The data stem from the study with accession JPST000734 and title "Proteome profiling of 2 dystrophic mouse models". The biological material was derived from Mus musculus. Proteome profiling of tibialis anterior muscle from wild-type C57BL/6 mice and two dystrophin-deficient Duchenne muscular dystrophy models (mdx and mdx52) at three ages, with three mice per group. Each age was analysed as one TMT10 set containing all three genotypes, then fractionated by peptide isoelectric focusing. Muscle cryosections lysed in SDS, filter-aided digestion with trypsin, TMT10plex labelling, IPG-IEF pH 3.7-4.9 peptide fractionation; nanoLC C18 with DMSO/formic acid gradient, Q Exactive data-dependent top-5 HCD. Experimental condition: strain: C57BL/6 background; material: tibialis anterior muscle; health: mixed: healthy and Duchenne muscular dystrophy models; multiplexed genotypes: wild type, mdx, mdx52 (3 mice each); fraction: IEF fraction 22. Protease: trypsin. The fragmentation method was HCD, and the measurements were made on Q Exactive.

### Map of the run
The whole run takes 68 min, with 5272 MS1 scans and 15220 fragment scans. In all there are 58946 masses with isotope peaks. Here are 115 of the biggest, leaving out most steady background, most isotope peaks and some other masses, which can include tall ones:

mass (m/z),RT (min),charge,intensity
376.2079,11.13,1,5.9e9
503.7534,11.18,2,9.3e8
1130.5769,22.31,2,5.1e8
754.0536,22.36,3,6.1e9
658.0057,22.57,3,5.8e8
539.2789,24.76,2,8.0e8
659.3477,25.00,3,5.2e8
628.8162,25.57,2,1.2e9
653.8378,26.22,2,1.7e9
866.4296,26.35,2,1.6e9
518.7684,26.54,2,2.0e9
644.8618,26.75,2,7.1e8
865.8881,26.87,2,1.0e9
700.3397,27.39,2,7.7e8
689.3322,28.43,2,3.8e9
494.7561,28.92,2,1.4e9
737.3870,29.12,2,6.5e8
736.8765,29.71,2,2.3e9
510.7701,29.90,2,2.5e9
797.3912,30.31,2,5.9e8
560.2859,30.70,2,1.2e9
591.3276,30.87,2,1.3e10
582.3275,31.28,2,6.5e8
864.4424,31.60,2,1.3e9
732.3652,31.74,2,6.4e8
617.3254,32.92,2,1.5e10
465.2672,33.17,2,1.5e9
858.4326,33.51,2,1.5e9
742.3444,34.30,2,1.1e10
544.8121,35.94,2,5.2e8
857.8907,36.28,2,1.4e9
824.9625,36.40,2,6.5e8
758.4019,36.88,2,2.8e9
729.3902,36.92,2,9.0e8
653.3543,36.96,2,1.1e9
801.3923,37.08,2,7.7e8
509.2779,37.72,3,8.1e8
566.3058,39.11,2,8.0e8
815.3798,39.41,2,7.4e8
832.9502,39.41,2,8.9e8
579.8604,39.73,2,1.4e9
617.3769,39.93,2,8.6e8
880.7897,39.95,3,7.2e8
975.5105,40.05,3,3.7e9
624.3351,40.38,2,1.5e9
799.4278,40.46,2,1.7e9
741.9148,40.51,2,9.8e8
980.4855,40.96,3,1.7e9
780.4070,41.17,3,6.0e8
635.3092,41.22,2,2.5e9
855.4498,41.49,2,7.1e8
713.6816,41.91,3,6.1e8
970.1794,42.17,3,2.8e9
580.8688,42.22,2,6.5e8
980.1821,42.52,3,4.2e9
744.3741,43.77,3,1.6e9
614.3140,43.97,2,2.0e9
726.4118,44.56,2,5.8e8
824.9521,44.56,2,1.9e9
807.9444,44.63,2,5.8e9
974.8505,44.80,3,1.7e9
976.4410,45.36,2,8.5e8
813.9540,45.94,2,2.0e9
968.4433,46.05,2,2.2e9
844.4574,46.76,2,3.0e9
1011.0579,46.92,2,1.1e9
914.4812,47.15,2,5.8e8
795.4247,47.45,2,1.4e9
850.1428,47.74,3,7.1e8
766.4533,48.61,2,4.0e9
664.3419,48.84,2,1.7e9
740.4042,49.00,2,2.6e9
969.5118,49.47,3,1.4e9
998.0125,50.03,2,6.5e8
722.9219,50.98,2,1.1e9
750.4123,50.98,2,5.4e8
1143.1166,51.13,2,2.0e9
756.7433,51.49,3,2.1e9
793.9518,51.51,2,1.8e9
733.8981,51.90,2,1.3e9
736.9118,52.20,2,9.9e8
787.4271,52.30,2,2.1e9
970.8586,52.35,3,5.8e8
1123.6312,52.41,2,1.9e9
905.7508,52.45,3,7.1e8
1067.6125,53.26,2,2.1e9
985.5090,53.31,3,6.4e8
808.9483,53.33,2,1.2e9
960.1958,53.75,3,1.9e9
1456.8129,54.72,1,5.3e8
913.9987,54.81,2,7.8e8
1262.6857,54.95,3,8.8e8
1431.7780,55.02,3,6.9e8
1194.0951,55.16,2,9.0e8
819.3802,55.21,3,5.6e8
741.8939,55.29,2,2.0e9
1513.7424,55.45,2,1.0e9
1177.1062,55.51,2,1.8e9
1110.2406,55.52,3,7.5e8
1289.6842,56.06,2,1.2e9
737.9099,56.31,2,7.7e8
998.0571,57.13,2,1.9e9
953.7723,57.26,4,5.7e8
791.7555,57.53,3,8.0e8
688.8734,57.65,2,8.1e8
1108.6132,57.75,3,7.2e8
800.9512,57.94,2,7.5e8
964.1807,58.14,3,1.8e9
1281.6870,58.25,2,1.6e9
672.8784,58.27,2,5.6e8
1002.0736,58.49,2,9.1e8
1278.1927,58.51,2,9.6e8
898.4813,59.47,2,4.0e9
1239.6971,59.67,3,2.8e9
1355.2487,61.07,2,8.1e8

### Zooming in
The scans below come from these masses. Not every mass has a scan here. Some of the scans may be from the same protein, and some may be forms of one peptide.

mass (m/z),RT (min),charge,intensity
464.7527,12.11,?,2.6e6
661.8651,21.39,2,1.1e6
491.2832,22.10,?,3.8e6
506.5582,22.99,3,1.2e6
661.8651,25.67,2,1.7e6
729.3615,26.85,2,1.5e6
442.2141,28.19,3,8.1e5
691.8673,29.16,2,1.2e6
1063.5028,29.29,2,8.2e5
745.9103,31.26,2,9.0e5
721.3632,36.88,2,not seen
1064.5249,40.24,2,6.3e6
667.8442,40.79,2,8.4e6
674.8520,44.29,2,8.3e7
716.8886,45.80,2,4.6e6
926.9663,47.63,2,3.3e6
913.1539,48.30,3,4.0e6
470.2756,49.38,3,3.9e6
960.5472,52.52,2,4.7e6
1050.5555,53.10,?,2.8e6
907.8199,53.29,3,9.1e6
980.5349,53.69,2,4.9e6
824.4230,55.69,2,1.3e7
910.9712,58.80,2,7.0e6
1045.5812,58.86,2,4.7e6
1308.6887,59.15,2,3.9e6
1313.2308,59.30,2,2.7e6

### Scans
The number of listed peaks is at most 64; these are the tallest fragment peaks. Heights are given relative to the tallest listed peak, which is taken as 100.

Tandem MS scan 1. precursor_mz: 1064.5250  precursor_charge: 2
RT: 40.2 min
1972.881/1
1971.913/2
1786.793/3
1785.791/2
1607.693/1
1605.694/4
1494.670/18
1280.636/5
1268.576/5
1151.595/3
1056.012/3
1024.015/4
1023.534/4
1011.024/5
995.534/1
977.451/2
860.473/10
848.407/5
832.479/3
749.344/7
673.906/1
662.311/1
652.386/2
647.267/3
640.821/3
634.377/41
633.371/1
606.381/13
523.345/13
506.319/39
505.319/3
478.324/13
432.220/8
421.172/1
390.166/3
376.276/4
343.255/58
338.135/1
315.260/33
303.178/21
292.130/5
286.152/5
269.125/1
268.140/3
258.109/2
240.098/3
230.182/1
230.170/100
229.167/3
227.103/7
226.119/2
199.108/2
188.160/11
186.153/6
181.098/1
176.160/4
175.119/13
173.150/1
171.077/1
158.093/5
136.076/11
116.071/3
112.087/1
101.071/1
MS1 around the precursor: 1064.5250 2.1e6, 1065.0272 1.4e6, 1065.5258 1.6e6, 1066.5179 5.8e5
Ion assignments:
* 175.12 = y1+ +R
* 303.18 = y2+ +Q
* 432.22 = y3+ +E
* 662.31 = y5+ +TE
* 749.34 = y6+ +S
* 848.41 = y7+ +V
* 977.45 = y8+ +E
* 1268.58 = y10+ +YQ
* 1494.67 = y12+ +PE
* 1785.79 = y14+ +YQ
* 343.26 = b1+ +(+229.16)-L
* 506.32 = b2+ +Y
* 634.38 = b3+ +Q
* 860.47 = b5+ +PE
* 1023.53 = b6+ +Y
* 1151.60 = b7+ +Q
* 1280.64 = b8+ +E
* 158.09 = y1-NH3+
* 286.15 = y2-NH3+
* 1605.69 = y13-NH3+
* 315.26 = a1+
* 478.32 = a2+
* 606.38 = a3+
* 832.48 = a5+
* 1056.01 = parent-NH3++
* 199.11 = int PE-CO
* 226.12 = int QP
* 227.10 = int PE
* 240.10 = int QE-H2O
* 258.11 = int QE
* 292.13 = int YQ
* 390.17 = int PEY
* 421.17 = int EYQ
* 647.27 = int PEYQE
* 101.07 = Imm-Q
* 112.09 = Imm-R-NH3
* 136.08 = Imm-Y
* 230.17 = tag ion
* 1786.79 = y14+ iso1
Possible peptides:
  (+229.16)-LYQPEYQEVSTEEQR (secure)

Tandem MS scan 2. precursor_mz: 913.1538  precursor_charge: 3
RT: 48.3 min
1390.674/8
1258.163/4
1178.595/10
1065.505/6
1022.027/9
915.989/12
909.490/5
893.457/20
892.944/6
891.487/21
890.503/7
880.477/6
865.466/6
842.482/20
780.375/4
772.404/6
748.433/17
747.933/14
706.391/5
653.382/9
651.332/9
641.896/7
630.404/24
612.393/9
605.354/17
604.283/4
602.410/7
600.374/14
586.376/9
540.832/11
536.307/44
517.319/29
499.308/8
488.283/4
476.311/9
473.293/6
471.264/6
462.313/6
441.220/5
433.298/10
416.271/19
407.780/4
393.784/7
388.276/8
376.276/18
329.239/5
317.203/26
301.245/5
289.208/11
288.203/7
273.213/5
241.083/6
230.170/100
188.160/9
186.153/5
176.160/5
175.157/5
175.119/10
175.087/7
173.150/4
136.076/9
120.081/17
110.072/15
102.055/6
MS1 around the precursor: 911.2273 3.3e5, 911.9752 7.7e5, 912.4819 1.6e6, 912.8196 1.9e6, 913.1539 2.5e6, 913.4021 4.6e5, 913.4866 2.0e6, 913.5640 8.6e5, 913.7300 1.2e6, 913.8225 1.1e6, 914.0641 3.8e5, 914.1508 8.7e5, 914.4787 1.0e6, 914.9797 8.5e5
Ion assignments:
* 376.28 = y1+ +K(+229.16)
* 536.31 = y2+ +C(+57.02)
* 651.33 = y3+ +D
* 780.38 = y4+ +E
* 893.46 = y5+ +L
* 1065.51 = y7+ +GD
* 1178.60 = y8+ +L
* 1390.67 = y10+ +PD
* 317.20 = b1+ +(+229.16)-S
* 416.27 = b2+ +V
* 517.32 = b3+ +T
* 630.40 = b4+ +L
* 842.48 = b6+ +PD
* 600.37 = b7++ +K(+229.16)
* 499.31 = b3-H2O+
* 612.39 = b4-H2O+
* 289.21 = a1+
* 388.28 = a2+
* 602.41 = a4+
* 891.49 = parent-CH4SO+++
* 102.06 = Imm-E
* 230.17 = tag ion
Possible peptides:
  (+229.16)-SVTLPDK(+229.16)M(+15.99)PDLGDLEDC(+57.02)K(+229.16) with an M+1 precursor (secure)

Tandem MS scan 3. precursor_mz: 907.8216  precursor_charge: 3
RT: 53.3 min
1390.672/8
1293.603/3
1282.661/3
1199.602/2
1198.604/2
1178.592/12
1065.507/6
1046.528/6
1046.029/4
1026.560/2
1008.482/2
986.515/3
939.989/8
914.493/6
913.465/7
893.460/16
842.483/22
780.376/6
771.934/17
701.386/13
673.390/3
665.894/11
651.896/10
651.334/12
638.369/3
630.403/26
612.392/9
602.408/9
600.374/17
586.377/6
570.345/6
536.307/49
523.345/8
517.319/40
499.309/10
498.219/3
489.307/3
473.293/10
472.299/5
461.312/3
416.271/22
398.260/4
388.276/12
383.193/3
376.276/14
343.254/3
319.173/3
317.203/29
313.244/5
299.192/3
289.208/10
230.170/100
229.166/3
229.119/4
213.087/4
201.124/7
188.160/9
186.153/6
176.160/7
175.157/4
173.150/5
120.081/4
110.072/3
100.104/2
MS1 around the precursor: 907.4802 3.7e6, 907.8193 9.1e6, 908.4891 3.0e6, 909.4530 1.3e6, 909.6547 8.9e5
Ion assignments:
* 376.28 = y1+ +K(+229.16)
* 536.31 = y2+ +C(+57.02)
* 651.33 = y3+ +D
* 780.38 = y4+ +E
* 893.46 = y5+ +L
* 1008.48 = y6+ +D
* 1065.51 = y7+ +G
* 1178.59 = y8+ +L
* 1390.67 = y10+ +PD
* 939.99 = y12++ +K(+229.16)M
* 1046.03 = y14++ +PD
* 317.20 = b1+ +(+229.16)-S
* 416.27 = b2+ +V
* 517.32 = b3+ +T
* 630.40 = b4+ +L
* 842.48 = b6+ +PD
* 600.37 = b7++ +K(+229.16)
* 665.89 = b8++ +M
* 771.93 = b10++ +PD
* 914.49 = b13++ +LGD
* 398.26 = b2-H2O+
* 499.31 = b3-H2O+
* 612.39 = b4-H2O+
* 1026.56 = b15-H2O++
* 289.21 = a1+
* 388.28 = a2+
* 602.41 = a4+
* 201.12 = int VT
* 213.09 = int PD
* 229.12 = int DL
* 383.19 = int PDLG
* 461.31 = int K(+229.16)M-CO
* 473.29 = int DK(+229.16)
* 489.31 = int K(+229.16)M
* 498.22 = int PDLGD
* 570.35 = int PDK(+229.16)
* 701.39 = int PDK(+229.16)M
* 913.47 = int PDK(+229.16)MPD
* 230.17 = tag ion
* 1046.53 = y14++ iso1
Possible peptides:
  (+229.16)-SVTLPDK(+229.16)MPDLGDLEDC(+57.02)K(+229.16) with an M+1 precursor (secure)

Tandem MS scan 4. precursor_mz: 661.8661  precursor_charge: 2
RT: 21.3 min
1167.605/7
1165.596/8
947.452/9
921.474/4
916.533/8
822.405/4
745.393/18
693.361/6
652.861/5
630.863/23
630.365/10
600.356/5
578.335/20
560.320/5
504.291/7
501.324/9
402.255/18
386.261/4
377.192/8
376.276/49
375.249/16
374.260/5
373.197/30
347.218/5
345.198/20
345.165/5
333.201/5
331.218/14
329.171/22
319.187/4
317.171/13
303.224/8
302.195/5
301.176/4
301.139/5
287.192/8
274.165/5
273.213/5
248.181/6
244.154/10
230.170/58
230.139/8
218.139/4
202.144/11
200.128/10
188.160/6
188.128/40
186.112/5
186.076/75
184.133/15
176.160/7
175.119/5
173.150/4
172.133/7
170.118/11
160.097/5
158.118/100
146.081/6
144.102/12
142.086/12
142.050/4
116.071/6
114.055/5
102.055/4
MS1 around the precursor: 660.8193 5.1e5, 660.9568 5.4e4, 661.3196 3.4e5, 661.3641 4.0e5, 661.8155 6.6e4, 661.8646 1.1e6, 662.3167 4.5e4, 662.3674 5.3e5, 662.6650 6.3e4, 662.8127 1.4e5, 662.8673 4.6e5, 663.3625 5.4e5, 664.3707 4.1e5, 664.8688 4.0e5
Ion assignments:
* 376.28 = y1+ +K(+229.16)
* 578.34 = y3+ +SD
* 693.36 = y4+ +D
* 822.41 = y5+ +E
* 921.47 = y6+ +V
* 331.22 = b1+ +(+229.16)-T
* 402.26 = b2+ +A
* 501.32 = b3+ +V
* 630.37 = b4+ +E
* 745.39 = b5+ +D
* 947.45 = b7+ +SD
* 560.32 = y3-H2O+
* 303.22 = a1+
* 374.26 = a2+
* 652.86 = parent-H2O++
* 102.06 = Imm-E
* 230.17 = tag ion
Possible peptides:
  (+229.16)-TAVEDSDK(+229.16) (secure)

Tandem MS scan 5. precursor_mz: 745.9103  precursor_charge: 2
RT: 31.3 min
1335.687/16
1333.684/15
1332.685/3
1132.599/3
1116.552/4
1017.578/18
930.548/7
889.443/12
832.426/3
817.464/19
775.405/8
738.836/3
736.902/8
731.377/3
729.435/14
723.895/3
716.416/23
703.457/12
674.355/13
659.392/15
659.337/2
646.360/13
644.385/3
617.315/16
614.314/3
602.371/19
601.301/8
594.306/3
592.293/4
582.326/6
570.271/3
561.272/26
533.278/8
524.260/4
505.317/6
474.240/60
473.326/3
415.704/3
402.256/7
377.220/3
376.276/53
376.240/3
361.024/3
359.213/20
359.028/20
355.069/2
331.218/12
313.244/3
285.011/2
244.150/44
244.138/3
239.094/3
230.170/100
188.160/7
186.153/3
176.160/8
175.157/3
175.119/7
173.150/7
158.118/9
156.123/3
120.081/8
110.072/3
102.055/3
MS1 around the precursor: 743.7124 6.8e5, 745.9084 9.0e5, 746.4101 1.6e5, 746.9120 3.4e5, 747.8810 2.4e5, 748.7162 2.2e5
Ion assignments:
* 376.28 = y1+ +K(+229.16)
* 505.32 = y2+ +E
* 602.37 = y3+ +P
* 659.39 = y4+ +G
* 716.42 = y5+ +G
* 817.46 = y6+ +T
* 930.55 = y7+ +L
* 1017.58 = y8+ +S
* 1132.60 = y9+ +D
* 359.21 = b1+ +(+229.16)-E
* 474.24 = b2+ +D
* 561.27 = b3+ +S
* 674.36 = b4+ +L
* 775.41 = b5+ +T
* 832.43 = b6+ +G
* 889.44 = b7+ +G
* 331.22 = a1+
* 533.28 = a3+
* 646.36 = a4+
* 736.90 = parent-H2O++
* 102.06 = Imm-E
* 230.17 = tag ion
Possible peptides:
  (+229.16)-EDSLTGGPEK(+229.16) (secure)

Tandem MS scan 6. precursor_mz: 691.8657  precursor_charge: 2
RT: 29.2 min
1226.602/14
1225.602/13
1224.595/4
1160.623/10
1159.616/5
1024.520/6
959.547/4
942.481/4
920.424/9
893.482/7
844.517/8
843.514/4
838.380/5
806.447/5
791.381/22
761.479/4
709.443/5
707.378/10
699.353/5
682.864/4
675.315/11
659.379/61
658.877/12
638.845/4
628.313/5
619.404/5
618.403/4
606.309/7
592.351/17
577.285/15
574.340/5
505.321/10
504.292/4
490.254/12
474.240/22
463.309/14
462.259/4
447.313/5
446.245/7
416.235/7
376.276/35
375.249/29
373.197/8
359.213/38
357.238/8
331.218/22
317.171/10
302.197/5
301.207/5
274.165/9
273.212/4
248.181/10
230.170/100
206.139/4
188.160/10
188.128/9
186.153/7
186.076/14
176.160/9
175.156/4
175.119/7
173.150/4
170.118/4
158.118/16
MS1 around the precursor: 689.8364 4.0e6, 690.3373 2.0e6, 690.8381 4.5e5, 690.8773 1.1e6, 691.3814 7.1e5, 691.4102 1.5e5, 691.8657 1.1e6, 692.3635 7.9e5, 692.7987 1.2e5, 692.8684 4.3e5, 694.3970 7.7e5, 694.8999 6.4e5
Ion assignments:
* 376.28 = y1+ +K(+229.16)
* 463.31 = y2+ +S
* 592.35 = y3+ +E
* 707.38 = y4+ +D
* 806.45 = y5+ +V
* 893.48 = y6+ +S
* 1024.52 = y7+ +M
* 359.21 = b1+ +(+229.16)-E
* 490.25 = b2+ +M
* 577.29 = b3+ +S
* 791.38 = b5+ +VD
* 920.42 = b6+ +E
* 574.34 = y3-H2O+
* 331.22 = a1+
* 462.26 = a2+
* 682.86 = parent-H2O++
* 230.17 = tag ion
Possible peptides:
  (+229.16)-EMSVDESK(+229.16) (secure)

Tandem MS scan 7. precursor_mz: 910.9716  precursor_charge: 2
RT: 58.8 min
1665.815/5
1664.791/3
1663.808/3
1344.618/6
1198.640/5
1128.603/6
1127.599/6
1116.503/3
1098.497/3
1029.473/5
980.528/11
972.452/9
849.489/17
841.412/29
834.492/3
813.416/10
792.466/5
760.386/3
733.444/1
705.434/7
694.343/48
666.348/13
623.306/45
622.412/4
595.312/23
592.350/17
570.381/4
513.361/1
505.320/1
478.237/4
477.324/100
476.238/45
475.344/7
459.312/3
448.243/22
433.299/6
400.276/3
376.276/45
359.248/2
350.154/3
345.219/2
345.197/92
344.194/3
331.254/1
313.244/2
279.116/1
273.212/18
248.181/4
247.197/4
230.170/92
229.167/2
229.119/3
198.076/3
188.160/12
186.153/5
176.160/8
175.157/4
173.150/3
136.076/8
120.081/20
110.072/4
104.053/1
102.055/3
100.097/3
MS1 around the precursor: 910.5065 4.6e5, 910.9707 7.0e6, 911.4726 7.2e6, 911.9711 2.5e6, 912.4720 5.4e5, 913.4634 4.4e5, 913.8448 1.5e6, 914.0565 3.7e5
Ion assignments:
* 376.28 = y1+ +K(+229.16)
* 477.32 = y2+ +T
* 592.35 = y3+ +D
* 705.43 = y4+ +L
* 792.47 = y5+ +S
* 849.49 = y6+ +G
* 980.53 = y7+ +M
* 1127.60 = y8+ +F
* 1198.64 = y9+ +A
* 345.20 = b1+ +(+229.16)-D
* 476.24 = b2+ +M
* 623.31 = b3+ +F
* 694.34 = b4+ +A
* 841.41 = b5+ +F
* 972.45 = b6+ +M
* 1029.47 = b7+ +G
* 1116.50 = b8+ +S
* 1344.62 = b10+ +LD
* 359.25 = y1-NH3+
* 459.31 = y2-H2O+
* 1098.50 = b8-H2O+
* 448.24 = a2+
* 595.31 = a3+
* 666.35 = a4+
* 813.42 = a5+
* 229.12 = int LD
* 279.12 = int MF
* 350.15 = int MFA
* 104.05 = Imm-M
* 120.08 = Imm-F
* 230.17 = tag ion
* 1128.60 = y8+ iso1
Possible peptides:
  (+229.16)-DMFAFMGSLDTK(+229.16) (secure)

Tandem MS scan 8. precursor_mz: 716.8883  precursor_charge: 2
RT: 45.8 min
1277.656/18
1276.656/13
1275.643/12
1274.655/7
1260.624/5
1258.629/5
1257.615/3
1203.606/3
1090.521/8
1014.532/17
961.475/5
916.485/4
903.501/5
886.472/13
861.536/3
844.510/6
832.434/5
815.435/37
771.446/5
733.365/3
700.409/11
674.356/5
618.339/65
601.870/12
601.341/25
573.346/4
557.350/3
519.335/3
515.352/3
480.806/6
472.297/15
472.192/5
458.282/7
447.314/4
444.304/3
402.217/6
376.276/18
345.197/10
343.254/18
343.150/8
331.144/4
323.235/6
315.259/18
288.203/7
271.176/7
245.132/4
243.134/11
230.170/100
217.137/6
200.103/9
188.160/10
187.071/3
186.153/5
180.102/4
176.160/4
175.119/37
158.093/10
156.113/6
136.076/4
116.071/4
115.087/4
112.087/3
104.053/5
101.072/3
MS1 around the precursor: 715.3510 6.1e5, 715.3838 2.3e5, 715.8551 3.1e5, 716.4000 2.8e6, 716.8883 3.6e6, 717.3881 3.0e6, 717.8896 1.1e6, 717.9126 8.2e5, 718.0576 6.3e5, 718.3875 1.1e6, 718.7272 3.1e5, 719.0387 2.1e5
Ion assignments:
* 175.12 = y1+ +R
* 288.20 = y2+ +L
* 618.34 = y5+ +AQM
* 733.37 = y6+ +D
* 832.43 = y7+ +V
* 961.48 = y8+ +E
* 1090.52 = y9+ +Q(+0.98)
* 343.25 = b1+ +(+229.16)-I
* 472.30 = b2+ +Q(+0.98)
* 601.34 = b3+ +E
* 700.41 = b4+ +V
* 815.44 = b5+ +D
* 886.47 = b6+ +A
* 1014.53 = b7+ +Q
* 158.09 = y1-NH3+
* 271.18 = y2-NH3+
* 402.22 = y3-NH3+
* 315.26 = a1+
* 444.30 = a2+
* 573.35 = a3+
* 187.07 = int DA
* 200.10 = int AQ
* 217.14 = int ML-CO
* 245.13 = int ML
* 331.14 = int AQM
* 101.07 = Imm-Q
* 104.05 = Imm-M
* 112.09 = Imm-R-NH3
* 230.17 = tag ion
Possible peptides:
  (+229.16)-IQ(+0.98)EVDAQMLR (secure)

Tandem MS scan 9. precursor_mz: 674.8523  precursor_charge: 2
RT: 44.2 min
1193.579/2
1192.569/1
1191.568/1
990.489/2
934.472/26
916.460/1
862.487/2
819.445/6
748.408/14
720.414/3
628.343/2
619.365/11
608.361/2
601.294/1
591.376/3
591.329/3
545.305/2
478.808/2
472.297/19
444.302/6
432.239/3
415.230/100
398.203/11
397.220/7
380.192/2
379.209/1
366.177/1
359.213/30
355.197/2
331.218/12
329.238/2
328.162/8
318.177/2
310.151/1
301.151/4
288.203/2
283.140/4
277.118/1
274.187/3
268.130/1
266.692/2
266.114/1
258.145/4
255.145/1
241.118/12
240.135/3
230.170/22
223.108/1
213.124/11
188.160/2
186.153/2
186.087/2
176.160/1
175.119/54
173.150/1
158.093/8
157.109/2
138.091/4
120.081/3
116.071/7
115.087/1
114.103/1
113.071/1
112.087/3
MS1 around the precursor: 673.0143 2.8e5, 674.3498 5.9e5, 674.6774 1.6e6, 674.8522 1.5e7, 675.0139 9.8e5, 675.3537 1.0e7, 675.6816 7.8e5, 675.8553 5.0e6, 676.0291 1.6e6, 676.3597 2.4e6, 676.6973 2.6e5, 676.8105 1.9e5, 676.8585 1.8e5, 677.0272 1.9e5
Ion assignments:
* 175.12 = y1+ +R
* 318.18 = y2+ +E(+14.02)
* 415.23 = y3+ +P
* 601.29 = y5+ +AD
* 301.15 = y5++
* 990.49 = y8+ +LFE
* 359.21 = b1+ +(+229.16)-E
* 472.30 = b2+ +L
* 619.37 = b3+ +F
* 748.41 = b4+ +E
* 819.45 = b5+ +A
* 934.47 = b6+ +D
* 157.11 = y1-H2O+
* 158.09 = y1-NH3+
* 397.22 = y3-H2O+
* 398.20 = y3-NH3+
* 916.46 = b6-H2O+
* 331.22 = a1+
* 444.30 = a2+
* 591.38 = a3+
* 720.41 = a4+
* 213.12 = int PE(+14.02)-CO
* 223.11 = int PE(+14.02)-H2O
* 241.12 = int PE(+14.02)
* 277.12 = int FE
* 112.09 = Imm-R-NH3
* 120.08 = Imm-F
* 230.17 = tag ion
Possible peptides:
  (+229.16)-ELFEADPE(+14.02)R (probable)

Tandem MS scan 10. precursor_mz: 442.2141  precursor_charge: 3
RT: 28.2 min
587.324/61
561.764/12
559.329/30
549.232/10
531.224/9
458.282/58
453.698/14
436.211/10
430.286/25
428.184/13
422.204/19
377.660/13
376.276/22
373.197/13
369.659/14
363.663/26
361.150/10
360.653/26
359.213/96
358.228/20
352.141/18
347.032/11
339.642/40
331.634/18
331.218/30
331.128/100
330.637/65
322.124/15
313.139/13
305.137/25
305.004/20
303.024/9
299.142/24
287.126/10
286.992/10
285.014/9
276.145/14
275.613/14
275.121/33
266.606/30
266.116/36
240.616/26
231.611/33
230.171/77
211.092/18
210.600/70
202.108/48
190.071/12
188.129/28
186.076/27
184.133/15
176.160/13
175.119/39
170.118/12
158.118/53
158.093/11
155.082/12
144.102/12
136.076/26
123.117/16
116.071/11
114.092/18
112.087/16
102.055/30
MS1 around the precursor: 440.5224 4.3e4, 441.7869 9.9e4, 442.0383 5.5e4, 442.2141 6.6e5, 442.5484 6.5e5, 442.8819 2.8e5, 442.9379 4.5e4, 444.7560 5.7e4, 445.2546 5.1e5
Ion assignments:
* 175.12 = y1+ +R
* 305.14 = y5++
* 369.66 = y6++ +E
* 359.21 = b1+ +(+229.16)-E
* 458.28 = b2+ +V
* 587.32 = b3+ +E
* 158.09 = y1-NH3+
* 360.65 = y6-H2O++
* 361.15 = y6-NH3++
* 331.22 = a1+
* 430.29 = a2+
* 559.33 = a3+
* 436.21 = parent-H2O+++
* 102.06 = Imm-E
* 112.09 = Imm-R-NH3
* 230.17 = tag ion
Possible peptides:
  (+229.16)-EVEEEPGLR plus a calcium ion in place of two protons (+37.947 Da), site not determined (probable)

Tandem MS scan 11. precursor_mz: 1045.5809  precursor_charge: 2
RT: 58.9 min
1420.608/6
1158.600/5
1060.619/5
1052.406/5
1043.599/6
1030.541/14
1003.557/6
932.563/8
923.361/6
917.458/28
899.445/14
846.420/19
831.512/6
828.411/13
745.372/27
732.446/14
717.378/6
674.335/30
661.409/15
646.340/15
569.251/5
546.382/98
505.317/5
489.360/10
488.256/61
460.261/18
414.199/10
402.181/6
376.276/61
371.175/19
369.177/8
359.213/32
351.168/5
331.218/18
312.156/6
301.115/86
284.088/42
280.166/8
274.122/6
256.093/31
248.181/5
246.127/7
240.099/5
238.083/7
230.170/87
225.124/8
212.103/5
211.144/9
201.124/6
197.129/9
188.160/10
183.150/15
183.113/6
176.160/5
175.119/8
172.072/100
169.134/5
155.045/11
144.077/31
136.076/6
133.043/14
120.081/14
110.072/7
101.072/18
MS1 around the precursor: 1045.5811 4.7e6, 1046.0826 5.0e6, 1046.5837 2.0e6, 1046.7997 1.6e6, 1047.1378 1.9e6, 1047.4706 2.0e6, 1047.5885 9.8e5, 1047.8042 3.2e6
Ion assignments:
* 376.28 = y1+ +K(+229.16)
* 489.36 = y2+ +L
* 546.38 = y3+ +G
* 661.41 = y4+ +D
* 732.45 = y5+ +A
* 831.51 = y6+ +V
* 932.56 = y7+ +T
* 1060.62 = y8+ +Q
* 359.21 = b1+ +(+229.16)-E
* 488.26 = b2+ +E
* 674.34 = b3+ +W
* 745.37 = b4+ +A
* 846.42 = b5+ +T
* 917.46 = b6+ +A
* 1030.54 = b7+ +I
* 1158.60 = b8+ +Q
* 1043.60 = y8-NH3+
* 828.41 = b5-H2O+
* 899.45 = b6-H2O+
* 331.22 = a1+
* 460.26 = a2+
* 646.34 = a3+
* 717.38 = a4+
* 183.11 = int TV-H2O
* 201.12 = int TV
* 101.07 = Imm-Q
* 230.17 = tag ion
Possible peptides:
  (+229.16)-EEWATAIQTVADGLK(+229.16) (secure)

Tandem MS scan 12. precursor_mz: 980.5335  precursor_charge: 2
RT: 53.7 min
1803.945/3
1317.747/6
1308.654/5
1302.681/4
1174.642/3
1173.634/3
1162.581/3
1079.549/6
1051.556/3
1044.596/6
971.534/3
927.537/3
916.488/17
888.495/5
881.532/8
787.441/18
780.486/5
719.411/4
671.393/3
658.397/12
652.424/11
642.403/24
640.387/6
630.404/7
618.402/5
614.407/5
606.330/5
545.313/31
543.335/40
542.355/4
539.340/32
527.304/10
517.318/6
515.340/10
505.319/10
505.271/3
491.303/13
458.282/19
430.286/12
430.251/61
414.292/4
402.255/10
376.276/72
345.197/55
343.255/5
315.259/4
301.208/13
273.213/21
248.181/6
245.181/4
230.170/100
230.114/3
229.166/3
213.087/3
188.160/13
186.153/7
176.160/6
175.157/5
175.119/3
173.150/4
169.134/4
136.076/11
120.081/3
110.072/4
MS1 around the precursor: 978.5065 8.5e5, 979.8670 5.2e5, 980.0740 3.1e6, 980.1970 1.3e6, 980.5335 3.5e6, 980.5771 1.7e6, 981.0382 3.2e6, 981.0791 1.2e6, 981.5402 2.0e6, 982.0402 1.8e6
Ion assignments:
* 376.28 = y1+ +K(+229.16)
* 539.34 = y2+ +Y
* 652.42 = y3+ +I
* 780.49 = y4+ +Q
* 881.53 = y5+ +T
* 1044.60 = y6+ +Y
* 1173.63 = y7+ +E
* 1302.68 = y8+ +E
* 345.20 = b1+ +(+229.16)-D
* 458.28 = b2+ +L
* 545.31 = b3+ +S
* 658.40 = b4+ +I
* 787.44 = b5+ +E
* 916.49 = b6+ +E
* 1079.55 = b7+ +Y
* 1308.65 = b9+ +TQ
* 527.30 = b3-H2O+
* 640.39 = b4-H2O+
* 1162.58 = b8-H2O+
* 430.29 = a2+
* 517.32 = a3+
* 630.40 = a4+
* 888.50 = a6+
* 1051.56 = a7+
* 971.53 = parent-H2O++
* 230.11 = int TQ
* 136.08 = Imm-Y
* 230.17 = tag ion
* 1174.64 = y7+ iso1
Possible peptides:
  (+229.16)-DLSIEEYTQIYK(+229.16) (probable)
Further peaks fit a co-eluting peptide: (+229.16)-AEIVPVTTTVLDDK(+229.16)/2 at m/z 980.07, with b2+ 430.25, y2+ 491.30, b3+ 543.34, y3+ 606.33, b4+ 642.40, y4+ 719.41, y10+ 1317.75

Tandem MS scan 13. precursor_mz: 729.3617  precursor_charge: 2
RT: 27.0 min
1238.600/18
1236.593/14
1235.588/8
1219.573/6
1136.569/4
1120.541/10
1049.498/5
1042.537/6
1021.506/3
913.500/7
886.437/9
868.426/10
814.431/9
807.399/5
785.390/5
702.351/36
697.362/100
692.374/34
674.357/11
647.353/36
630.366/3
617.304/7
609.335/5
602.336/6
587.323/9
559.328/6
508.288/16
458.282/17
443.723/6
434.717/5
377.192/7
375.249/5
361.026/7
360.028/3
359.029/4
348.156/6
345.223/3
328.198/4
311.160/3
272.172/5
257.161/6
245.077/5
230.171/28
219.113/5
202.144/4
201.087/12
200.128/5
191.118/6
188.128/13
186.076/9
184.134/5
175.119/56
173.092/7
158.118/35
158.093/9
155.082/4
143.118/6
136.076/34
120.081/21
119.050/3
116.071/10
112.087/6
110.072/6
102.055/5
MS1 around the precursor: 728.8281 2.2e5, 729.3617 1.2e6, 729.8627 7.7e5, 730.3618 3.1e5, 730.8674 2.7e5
Ion assignments:
* 175.12 = y1+ +R
* 345.22 = y3+ +AV
* 508.29 = y4+ +Y
* 609.34 = y5+ +T
* 458.28 = b1+ +(+229.16)-K(+100.02)
* 587.32 = b2+ +E
* 702.35 = b3+ +D
* 158.09 = y1-NH3+
* 257.16 = y2-NH3+
* 328.20 = y3-NH3+
* 692.37 = y6-CH4SO+
* 807.40 = y7-CH4SO+
* 785.39 = b4-CH4SO+
* 886.44 = b5-CH4SO+
* 1049.50 = b6-CH4SO+
* 1120.54 = b7-CH4SO+
* 559.33 = a2+
* 674.36 = a3+
* 697.36 = parent-CH4SO++
* 102.06 = Imm-E
* 112.09 = Imm-R-NH3
* 136.08 = Imm-Y
* 230.17 = tag ion
Possible peptides:
  (+229.16)-K(+100.02)EDM(+15.99)TYAVR (probable)

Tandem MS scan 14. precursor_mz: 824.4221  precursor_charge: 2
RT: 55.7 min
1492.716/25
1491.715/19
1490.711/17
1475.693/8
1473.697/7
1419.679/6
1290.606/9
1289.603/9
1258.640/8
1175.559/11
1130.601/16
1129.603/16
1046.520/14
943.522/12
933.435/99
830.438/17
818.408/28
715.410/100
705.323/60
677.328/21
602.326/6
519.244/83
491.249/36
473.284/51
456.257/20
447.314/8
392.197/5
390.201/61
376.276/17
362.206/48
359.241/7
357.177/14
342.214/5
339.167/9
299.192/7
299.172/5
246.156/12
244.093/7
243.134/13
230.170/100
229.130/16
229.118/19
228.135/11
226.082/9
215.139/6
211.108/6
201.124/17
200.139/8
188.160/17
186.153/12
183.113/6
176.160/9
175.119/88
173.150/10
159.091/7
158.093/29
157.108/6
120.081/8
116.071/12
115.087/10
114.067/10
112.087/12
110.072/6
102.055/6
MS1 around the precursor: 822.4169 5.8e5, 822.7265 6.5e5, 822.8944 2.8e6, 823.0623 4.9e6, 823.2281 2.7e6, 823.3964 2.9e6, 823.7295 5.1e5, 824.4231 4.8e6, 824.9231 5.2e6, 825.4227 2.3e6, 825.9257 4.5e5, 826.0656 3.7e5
Ion assignments:
* 175.12 = y1+ +R
* 246.16 = y2+ +A
* 359.24 = y3+ +L
* 473.28 = y4+ +N
* 602.33 = y5+ +E
* 715.41 = y6+ +L
* 830.44 = y7+ +D
* 943.52 = y8+ +I
* 1129.60 = y9+ +W
* 1258.64 = y10+ +E
* 390.20 = b1+ +(+229.16)-C(+57.02)
* 519.24 = b2+ +E
* 705.32 = b3+ +W
* 818.41 = b4+ +I
* 933.44 = b5+ +D
* 1046.52 = b6+ +L
* 1175.56 = b7+ +E
* 1289.60 = b8+ +N
* 157.11 = y1-H2O+
* 158.09 = y1-NH3+
* 229.13 = y2-NH3+
* 342.21 = y3-NH3+
* 456.26 = y4-NH3+
* 362.21 = a1+
* 491.25 = a2+
* 677.33 = a3+
* 200.14 = int NL-CO
* 201.12 = int ID-CO
* 215.14 = int LE-CO
* 226.08 = int EN-H2O
* 228.14 = int NL
* 229.12 = int ID
* 243.13 = int LE
* 244.09 = int EN
* 299.17 = int NLA
* 339.17 = int LEN-H2O
* 357.18 = int LEN
* 102.06 = Imm-E
* 112.09 = Imm-R-NH3
* 159.09 = Imm-W
* 230.17 = tag ion
* 1130.60 = y9+ iso1
* 1290.61 = b8+ iso1
Possible peptides:
  (+229.16)-C(+57.02)EWIDLENLAR (secure)

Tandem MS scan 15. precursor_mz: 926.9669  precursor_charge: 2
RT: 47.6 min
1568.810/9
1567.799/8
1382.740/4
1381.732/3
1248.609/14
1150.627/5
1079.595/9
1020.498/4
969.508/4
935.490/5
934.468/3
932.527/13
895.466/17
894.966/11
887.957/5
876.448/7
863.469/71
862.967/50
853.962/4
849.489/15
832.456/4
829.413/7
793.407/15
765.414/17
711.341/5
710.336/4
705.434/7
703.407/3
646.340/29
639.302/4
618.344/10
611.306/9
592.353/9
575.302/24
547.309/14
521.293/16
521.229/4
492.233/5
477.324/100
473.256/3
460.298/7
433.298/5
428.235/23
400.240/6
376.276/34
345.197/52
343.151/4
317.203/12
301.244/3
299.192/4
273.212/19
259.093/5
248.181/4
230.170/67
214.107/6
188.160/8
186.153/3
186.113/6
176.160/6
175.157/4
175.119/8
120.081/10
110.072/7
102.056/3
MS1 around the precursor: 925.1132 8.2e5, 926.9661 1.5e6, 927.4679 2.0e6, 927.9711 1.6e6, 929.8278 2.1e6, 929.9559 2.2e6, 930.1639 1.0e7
Relative to scan 7, this peptide measures about 31.99 Da heavier. Shared peaks include scan 7's b1+, y1+, y2+, y3+, y4+ and y6+.
Ion assignments:
* 376.28 = y1+ +K(+229.16)
* 477.32 = y2+ +T
* 592.35 = y3+ +D
* 705.43 = y4+ +L
* 849.49 = y6+ +GS
* 345.20 = b1+ +(+229.16)-D
* 492.23 = b2+ +M(+15.99)
* 639.30 = b3+ +F
* 710.34 = b4+ +A
* 460.30 = y2-NH3+
* 832.46 = y6-NH3+
* 932.53 = y7-CH4SO+
* 1079.60 = y8-CH4SO+
* 1150.63 = y9-CH4SO+
* 428.24 = b2-CH4SO+
* 575.30 = b3-CH4SO+
* 646.34 = b4-CH4SO+
* 793.41 = b5-CH4SO+
* 317.20 = a1+
* 611.31 = a3+
* 894.97 = parent-CH4SO++
* 120.08 = Imm-F
* 230.17 = tag ion
* 895.47 = parent-CH4SO++ iso1
Possible peptides:
  (+229.16)-DM(+15.99)FAFM(+15.99)GSLDTK(+229.16) (secure)

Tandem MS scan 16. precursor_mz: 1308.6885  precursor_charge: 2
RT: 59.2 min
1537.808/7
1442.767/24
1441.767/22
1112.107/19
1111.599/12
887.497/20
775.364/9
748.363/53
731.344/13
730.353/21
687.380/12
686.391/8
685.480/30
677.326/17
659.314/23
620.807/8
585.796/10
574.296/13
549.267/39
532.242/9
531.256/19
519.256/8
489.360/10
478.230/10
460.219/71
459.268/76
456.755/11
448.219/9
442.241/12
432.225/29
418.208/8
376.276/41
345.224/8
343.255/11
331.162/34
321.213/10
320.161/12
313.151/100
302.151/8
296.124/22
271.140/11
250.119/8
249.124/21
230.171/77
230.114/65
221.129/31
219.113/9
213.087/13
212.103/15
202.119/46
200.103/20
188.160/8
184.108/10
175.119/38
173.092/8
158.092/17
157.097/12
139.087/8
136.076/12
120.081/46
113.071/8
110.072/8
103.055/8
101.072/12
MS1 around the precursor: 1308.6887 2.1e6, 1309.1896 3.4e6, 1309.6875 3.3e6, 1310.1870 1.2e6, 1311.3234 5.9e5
Ion assignments:
* 175.12 = y1+ +R
* 345.22 = y3+ +GL
* 459.27 = y4+ +N
* 574.30 = y5+ +D
* 687.38 = y6+ +L
* 887.50 = y8+ +SI
* 1441.77 = y13+
* 230.11 = b3+ +GTA
* 331.16 = b4+ +T
* 478.23 = b5+ +F
* 549.27 = b6+ +A
* 677.33 = b7+ +Q
* 748.36 = b8+ +A
* 158.09 = y1-NH3+
* 442.24 = y4-NH3+
* 212.10 = b3-H2O+
* 313.15 = b4-H2O+
* 460.22 = b5-H2O+
* 531.26 = b6-H2O+
* 659.31 = b7-H2O+
* 730.35 = b8-H2O+
* 731.34 = b8-NH3+
* 202.12 = a3+
* 173.09 = int TA
* 200.10 = int AQ
* 219.11 = int FA
* 221.13 = int TF-CO
* 249.12 = int TF
* 271.14 = int AQA
* 302.15 = int ATF-H2O
* 320.16 = int ATF
* 418.21 = int FAQA
* 448.22 = int TFAQ
* 101.07 = Imm-Q
* 120.08 = Imm-F
* 1442.77 = y13+ iso1
Possible peptides:
  GTATFAQALQSVPETQVSILDNGLR (secure)

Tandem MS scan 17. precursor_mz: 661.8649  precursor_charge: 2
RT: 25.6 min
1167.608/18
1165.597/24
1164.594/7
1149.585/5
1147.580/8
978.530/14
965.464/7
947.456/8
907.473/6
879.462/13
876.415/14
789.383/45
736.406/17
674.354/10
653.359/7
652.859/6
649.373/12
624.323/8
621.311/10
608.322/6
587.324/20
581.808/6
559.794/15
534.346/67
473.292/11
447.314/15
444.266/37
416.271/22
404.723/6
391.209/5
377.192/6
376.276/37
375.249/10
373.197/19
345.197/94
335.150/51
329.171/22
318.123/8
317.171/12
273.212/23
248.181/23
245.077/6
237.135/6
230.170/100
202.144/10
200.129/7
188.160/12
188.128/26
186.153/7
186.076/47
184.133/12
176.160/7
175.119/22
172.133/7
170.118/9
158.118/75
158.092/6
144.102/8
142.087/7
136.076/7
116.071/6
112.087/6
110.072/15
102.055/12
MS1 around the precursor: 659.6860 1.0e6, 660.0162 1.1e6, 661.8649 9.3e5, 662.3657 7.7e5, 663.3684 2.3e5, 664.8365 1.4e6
Ion assignments:
* 376.28 = y1+ +K(+229.16)
* 447.31 = y2+ +A
* 534.35 = y3+ +S
* 649.37 = y4+ +D
* 736.41 = y5+ +S
* 879.46 = y6+ +E(+14.02)
* 978.53 = y7+ +V
* 345.20 = b1+ +(+229.16)-D
* 444.27 = b2+ +V
* 587.32 = b3+ +E(+14.02)
* 674.35 = b4+ +S
* 789.38 = b5+ +D
* 876.42 = b6+ +S
* 947.46 = b7+ +A
* 416.27 = a2+
* 652.86 = parent-H2O++
* 230.17 = tag ion
* 653.36 = parent-H2O++ iso1
Possible peptides:
  (+229.16)-DVE(+14.02)SDSAK(+229.16) (probable)

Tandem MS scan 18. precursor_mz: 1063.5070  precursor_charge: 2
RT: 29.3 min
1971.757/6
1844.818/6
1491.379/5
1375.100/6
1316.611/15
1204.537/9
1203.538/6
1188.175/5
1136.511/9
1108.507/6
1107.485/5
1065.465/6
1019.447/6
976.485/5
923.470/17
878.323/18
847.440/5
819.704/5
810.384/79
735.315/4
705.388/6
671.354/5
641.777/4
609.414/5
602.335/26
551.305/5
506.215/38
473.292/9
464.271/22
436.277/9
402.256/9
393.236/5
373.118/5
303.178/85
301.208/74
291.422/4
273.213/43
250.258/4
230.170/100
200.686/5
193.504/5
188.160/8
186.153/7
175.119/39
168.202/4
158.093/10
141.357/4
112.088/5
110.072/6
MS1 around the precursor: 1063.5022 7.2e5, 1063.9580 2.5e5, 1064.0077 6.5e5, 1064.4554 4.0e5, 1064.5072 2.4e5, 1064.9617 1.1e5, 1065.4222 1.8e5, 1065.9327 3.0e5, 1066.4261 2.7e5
Ion assignments:
* 175.12 = y1+ +R
* 303.18 = y3+ +GA
* 1019.45 = y13+
* 1203.54 = y15+ +PS
* 1316.61 = y16+ +L
* 301.21 = b1+ +(+229.16)-A
* 464.27 = b2+ +Y
* 551.31 = b3+ +S
* 810.38 = b6+ +GSD
* 923.47 = b7+ +L
* 158.09 = y1-NH3+
* 273.21 = a1+
* 436.28 = a2+
* 112.09 = Imm-R-NH3
* 230.17 = tag ion
* 1204.54 = y15+ iso1
Possible peptides:
  (+229.16)-AYSGSDLPSGTGSGGGGADGAR (probable)
Further peaks fit a co-eluting peptide: (+229.16)-ATAESASEC(+57.02)LPC(+57.02)DC(+57.02)NGR/2 at m/z 1063.96, with b2+ 402.26, b3+ 473.29, y4+ 506.22, b4+ 602.34, b7+ 847.44, y7+ 878.32, b8+ 976.49, b9+ 1136.51

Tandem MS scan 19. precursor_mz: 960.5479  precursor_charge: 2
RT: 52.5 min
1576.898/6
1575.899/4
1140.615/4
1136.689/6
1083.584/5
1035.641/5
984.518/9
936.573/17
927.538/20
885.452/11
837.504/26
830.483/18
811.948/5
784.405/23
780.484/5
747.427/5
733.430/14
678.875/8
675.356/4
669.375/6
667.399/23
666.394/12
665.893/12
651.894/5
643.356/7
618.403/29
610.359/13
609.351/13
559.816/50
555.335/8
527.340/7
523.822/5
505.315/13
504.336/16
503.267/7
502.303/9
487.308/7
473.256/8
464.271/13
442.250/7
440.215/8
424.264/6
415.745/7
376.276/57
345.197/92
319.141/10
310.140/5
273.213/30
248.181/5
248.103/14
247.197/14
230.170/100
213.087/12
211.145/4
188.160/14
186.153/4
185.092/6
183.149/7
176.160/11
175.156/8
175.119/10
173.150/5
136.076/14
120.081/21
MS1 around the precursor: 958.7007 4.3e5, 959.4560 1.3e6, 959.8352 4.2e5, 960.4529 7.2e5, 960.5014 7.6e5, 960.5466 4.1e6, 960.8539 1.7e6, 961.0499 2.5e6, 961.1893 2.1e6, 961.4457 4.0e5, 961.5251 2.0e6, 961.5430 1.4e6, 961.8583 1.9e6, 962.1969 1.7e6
Ion assignments:
* 376.28 = y1+ +K(+229.16)
* 504.34 = y2+ +Q
* 667.40 = y3+ +Y
* 780.48 = y4+ +L
* 837.50 = y5+ +G
* 936.57 = y6+ +V
* 1035.64 = y7+ +V
* 1136.69 = y8+ +T
* 1575.90 = y12+
* 345.20 = b1+ +(+229.16)-D
* 442.25 = b2+ +P
* 555.34 = b3+ +L
* 669.38 = b4+ +N
* 784.41 = b5+ +D
* 885.45 = b6+ +T
* 984.52 = b7+ +V
* 1083.58 = b8+ +V
* 1140.62 = b9+ +G
* 487.31 = y2-NH3+
* 527.34 = a3+
* 440.22 = int PLND
* 136.08 = Imm-Y
* 230.17 = tag ion
* 1576.90 = y12+ iso1
Possible peptides:
  (+229.16)-DPLNDTVVGLYQK(+229.16) (secure)

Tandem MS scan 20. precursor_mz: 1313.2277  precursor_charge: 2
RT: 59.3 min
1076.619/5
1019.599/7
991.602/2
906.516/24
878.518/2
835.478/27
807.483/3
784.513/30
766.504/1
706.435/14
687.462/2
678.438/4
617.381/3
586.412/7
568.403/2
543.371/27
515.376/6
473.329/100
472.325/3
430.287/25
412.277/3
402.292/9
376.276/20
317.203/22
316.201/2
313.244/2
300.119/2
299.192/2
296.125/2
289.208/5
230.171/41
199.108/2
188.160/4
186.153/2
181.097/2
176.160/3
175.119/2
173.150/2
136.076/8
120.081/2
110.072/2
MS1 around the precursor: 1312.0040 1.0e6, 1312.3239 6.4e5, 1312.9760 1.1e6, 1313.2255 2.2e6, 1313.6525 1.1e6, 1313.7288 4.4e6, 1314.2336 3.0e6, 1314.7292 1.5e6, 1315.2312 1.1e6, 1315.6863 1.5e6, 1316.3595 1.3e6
Ion assignments:
* 376.28 = y1+ +K(+229.16)
* 473.33 = y2+ +P
* 586.41 = y3+ +L
* 687.46 = y4+ +T
* 784.51 = y5+ +P
* 317.20 = b1+ +(+229.16)-S
* 430.29 = b2+ +L
* 543.37 = b3+ +L
* 706.44 = b4+ +Y
* 835.48 = b5+ +E
* 906.52 = b6+ +A
* 1019.60 = b7+ +I
* 1076.62 = b8+ +G
* 568.40 = y3-H2O+
* 766.50 = y5-H2O+
* 412.28 = b2-H2O+
* 289.21 = a1+
* 402.29 = a2+
* 515.38 = a3+
* 678.44 = a4+
* 807.48 = a5+
* 878.52 = a6+
* 991.60 = a7+
* 181.10 = int PT-H2O
* 199.11 = int PT
* 136.08 = Imm-Y
* 230.17 = tag ion
Possible peptides:
  (+229.16)-SLLYEAIGYSETAVDPTLPK(+229.16) (secure)

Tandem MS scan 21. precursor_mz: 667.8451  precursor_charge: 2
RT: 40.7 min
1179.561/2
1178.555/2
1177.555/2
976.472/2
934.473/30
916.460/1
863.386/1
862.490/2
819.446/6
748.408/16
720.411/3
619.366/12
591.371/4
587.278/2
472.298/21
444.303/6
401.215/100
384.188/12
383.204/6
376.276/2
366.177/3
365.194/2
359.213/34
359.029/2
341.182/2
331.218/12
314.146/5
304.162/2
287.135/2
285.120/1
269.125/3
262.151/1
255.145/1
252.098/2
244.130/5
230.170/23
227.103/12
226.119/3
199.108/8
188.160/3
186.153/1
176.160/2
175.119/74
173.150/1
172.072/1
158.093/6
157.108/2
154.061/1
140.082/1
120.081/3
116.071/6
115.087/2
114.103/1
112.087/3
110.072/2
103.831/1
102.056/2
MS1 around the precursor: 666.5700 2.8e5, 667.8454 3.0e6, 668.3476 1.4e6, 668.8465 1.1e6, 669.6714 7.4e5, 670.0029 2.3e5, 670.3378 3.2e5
Relative to scan 9, this peptide measures about 14.01 Da lighter. Shared peaks include scan 9's b1+, b2+, b3+, b4+, b5+, b6+ and y1+. Shifted by that mass: that scan's y2+ to 304.16, y3+ to 401.22, y5+ to 587.28, y8+ to 976.47.
Ion assignments:
* 175.12 = y1+ +R
* 304.16 = y2+ +E
* 401.22 = y3+ +P
* 587.28 = y5+ +AD
* 863.39 = y7+ +FE
* 976.47 = y8+ +L
* 359.21 = b1+ +(+229.16)-E
* 472.30 = b2+ +L
* 619.37 = b3+ +F
* 748.41 = b4+ +E
* 819.45 = b5+ +A
* 934.47 = b6+ +D
* 157.11 = y1-H2O+
* 158.09 = y1-NH3+
* 287.14 = y2-NH3+
* 383.20 = y3-H2O+
* 384.19 = y3-NH3+
* 916.46 = b6-H2O+
* 331.22 = a1+
* 444.30 = a2+
* 591.37 = a3+
* 720.41 = a4+
* 199.11 = int PE-CO
* 227.10 = int PE
* 102.06 = Imm-E
* 112.09 = Imm-R-NH3
* 120.08 = Imm-F
* 230.17 = tag ion
Possible peptides:
  (+229.16)-ELFEADPER (secure)

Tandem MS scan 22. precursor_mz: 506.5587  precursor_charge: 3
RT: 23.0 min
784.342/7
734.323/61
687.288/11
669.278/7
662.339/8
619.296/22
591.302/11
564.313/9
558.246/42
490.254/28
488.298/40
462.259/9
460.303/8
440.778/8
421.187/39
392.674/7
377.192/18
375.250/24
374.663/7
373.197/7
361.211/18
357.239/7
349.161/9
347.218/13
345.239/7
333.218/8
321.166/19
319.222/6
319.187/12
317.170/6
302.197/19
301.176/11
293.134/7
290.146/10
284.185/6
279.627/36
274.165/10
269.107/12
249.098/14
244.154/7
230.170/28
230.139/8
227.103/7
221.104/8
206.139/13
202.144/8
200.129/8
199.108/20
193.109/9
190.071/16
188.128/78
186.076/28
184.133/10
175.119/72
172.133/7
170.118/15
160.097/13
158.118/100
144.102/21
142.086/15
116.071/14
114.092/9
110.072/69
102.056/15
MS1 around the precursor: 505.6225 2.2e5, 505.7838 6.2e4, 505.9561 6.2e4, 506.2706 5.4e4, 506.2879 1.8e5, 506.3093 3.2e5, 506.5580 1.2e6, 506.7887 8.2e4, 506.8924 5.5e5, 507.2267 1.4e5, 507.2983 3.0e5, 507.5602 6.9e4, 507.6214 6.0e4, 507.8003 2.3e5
Ion assignments:
* 175.12 = y1+ +R
* 290.15 = y2+ +D
* 421.19 = y3+ +M
* 558.25 = y4+ +H
* 279.63 = y4++
* 687.29 = y5+ +E
* 784.34 = y6+ +P
* 392.67 = y6++
* 361.21 = b1+ +(+229.16)-M
* 490.25 = b2+ +E
* 619.30 = b3+ +E
* 734.32 = b4+ +D
* 669.28 = y5-H2O+
* 333.22 = a1+
* 462.26 = a2+
* 591.30 = a3+
* 102.06 = Imm-E
* 110.07 = Imm-H
* 230.17 = tag ion
Possible peptides:
  (+229.16)-MEEDPEHMDR (secure)

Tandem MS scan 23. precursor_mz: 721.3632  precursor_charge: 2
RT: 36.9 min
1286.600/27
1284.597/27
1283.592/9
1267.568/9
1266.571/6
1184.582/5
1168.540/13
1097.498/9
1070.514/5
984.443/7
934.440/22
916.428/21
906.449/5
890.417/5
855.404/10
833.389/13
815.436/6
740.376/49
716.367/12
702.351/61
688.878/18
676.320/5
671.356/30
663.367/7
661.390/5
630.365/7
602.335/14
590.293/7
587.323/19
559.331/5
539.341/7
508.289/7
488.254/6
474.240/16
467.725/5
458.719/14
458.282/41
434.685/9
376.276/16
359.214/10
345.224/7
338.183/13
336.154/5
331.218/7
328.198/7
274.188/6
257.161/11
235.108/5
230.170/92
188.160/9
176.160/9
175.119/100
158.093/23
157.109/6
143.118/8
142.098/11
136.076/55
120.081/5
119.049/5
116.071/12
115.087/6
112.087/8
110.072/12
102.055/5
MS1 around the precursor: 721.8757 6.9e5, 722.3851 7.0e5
Against scan 13, the neutral mass is about 16.00 Da lighter. The peaks in common include scan 13's b1+, b2+, b3+, y1+, y3+ and y4+.
Ion assignments:
* 175.12 = y1+ +R
* 274.19 = y2+ +V
* 345.22 = y3+ +A
* 508.29 = y4+ +Y
* 740.38 = y6+ +MT
* 855.40 = y7+ +D
* 984.44 = y8+ +E
* 458.28 = b1+ +(+229.16)-K(+100.02)
* 587.32 = b2+ +E
* 702.35 = b3+ +D
* 833.39 = b4+ +M
* 934.44 = b5+ +T
* 467.73 = b5++
* 1097.50 = b6+ +Y
* 1168.54 = b7+ +A
* 157.11 = y1-H2O+
* 158.09 = y1-NH3+
* 257.16 = y2-NH3+
* 328.20 = y3-NH3+
* 916.43 = b5-H2O+
* 458.72 = b5-H2O++
* 559.33 = a2+
* 906.45 = a5+
* 235.11 = int YA
* 336.15 = int TYA
* 102.06 = Imm-E
* 112.09 = Imm-R-NH3
* 136.08 = Imm-Y
* 230.17 = tag ion
Possible peptides:
  (+229.16)-K(+100.02)EDMTYAVR (probable)

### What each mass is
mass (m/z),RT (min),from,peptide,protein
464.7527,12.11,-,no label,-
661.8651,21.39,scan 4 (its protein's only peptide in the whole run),(+229.16)-TAVEDSDK(+229.16),Pstpip2 (rests on one peptide)
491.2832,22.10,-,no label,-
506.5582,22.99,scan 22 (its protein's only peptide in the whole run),(+229.16)-MEEDPEHMDR,Cgref1 (rests on one peptide)
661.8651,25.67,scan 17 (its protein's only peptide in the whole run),(+229.16)-DVE(+14.02)SDSAK(+229.16),P4hb (rests on one peptide)
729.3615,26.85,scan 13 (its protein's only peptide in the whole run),(+229.16)-K(+100.02)EDM(+15.99)TYAVR,Srsf1 (rests on one peptide)
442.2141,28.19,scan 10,"(+229.16)-EVEEEPGLR plus a calcium ion in place of two protons (+37.947 Da), site not determined",Hyou1
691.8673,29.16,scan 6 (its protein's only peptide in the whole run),(+229.16)-EMSVDESK(+229.16),Lmod1 (rests on one peptide)
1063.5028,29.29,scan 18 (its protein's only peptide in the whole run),(+229.16)-AYSGSDLPSGTGSGGGGADGAR,Znrf2 (rests on one peptide)
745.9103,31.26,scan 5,(+229.16)-EDSLTGGPEK(+229.16),Dst
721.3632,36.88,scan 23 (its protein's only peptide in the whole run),(+229.16)-K(+100.02)EDMTYAVR,Srsf1 (rests on one peptide)
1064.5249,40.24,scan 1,(+229.16)-LYQPEYQEVSTEEQR,Hyou1
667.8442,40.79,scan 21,(+229.16)-ELFEADPER,Gpi
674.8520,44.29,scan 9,(+229.16)-ELFEADPE(+14.02)R,Gpi
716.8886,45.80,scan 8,(+229.16)-IQ(+0.98)EVDAQMLR,Uqcrc1
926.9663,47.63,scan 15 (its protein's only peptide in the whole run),(+229.16)-DM(+15.99)FAFM(+15.99)GSLDTK(+229.16),Babam1 (rests on one peptide)
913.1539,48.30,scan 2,(+229.16)-SVTLPDK(+229.16)M(+15.99)PDLGDLEDC(+57.02)K(+229.16) with an M+1 precursor,Dst
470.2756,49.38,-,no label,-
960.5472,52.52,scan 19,(+229.16)-DPLNDTVVGLYQK(+229.16),Myh8
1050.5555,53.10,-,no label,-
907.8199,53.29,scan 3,(+229.16)-SVTLPDK(+229.16)MPDLGDLEDC(+57.02)K(+229.16) with an M+1 precursor,Dst
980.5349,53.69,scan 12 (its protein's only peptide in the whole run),(+229.16)-DLSIEEYTQIYK(+229.16),Rars2 (rests on one peptide)
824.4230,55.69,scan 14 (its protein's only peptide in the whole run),(+229.16)-C(+57.02)EWIDLENLAR,Nudt6 (rests on one peptide)
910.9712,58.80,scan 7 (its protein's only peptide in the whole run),(+229.16)-DMFAFMGSLDTK(+229.16),Babam1 (rests on one peptide)
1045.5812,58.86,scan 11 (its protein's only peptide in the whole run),(+229.16)-EEWATAIQTVADGLK(+229.16),Akt1 (rests on one peptide)
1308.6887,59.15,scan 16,GTATFAQALQSVPETQVSILDNGLR,Uqcrc1
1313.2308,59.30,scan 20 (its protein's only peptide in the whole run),(+229.16)-SLLYEAIGYSETAVDPTLPK(+229.16),Vps13a (rests on one peptide)

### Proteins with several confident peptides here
- Scans 1 and 10: 2 peptides of Hypoxia up-regulated protein 1 (Hyou1, Q9JKR6). These scans cover residues 452-460 and 754-768 of its 999 residues.
- Scans 2, 3 and 5: 2 peptides of Dystonin (Dst, Q91ZU6). These scans cover residues 1927-1944 and 2900-2909 of its 7393 residues.
- Scans 8 and 16: 2 peptides of Cytochrome b-c1 complex subunit 1, mitochondrial (Uqcrc1, Q9CZ13). These scans cover residues 34-58 and 433-442 of its 480 residues.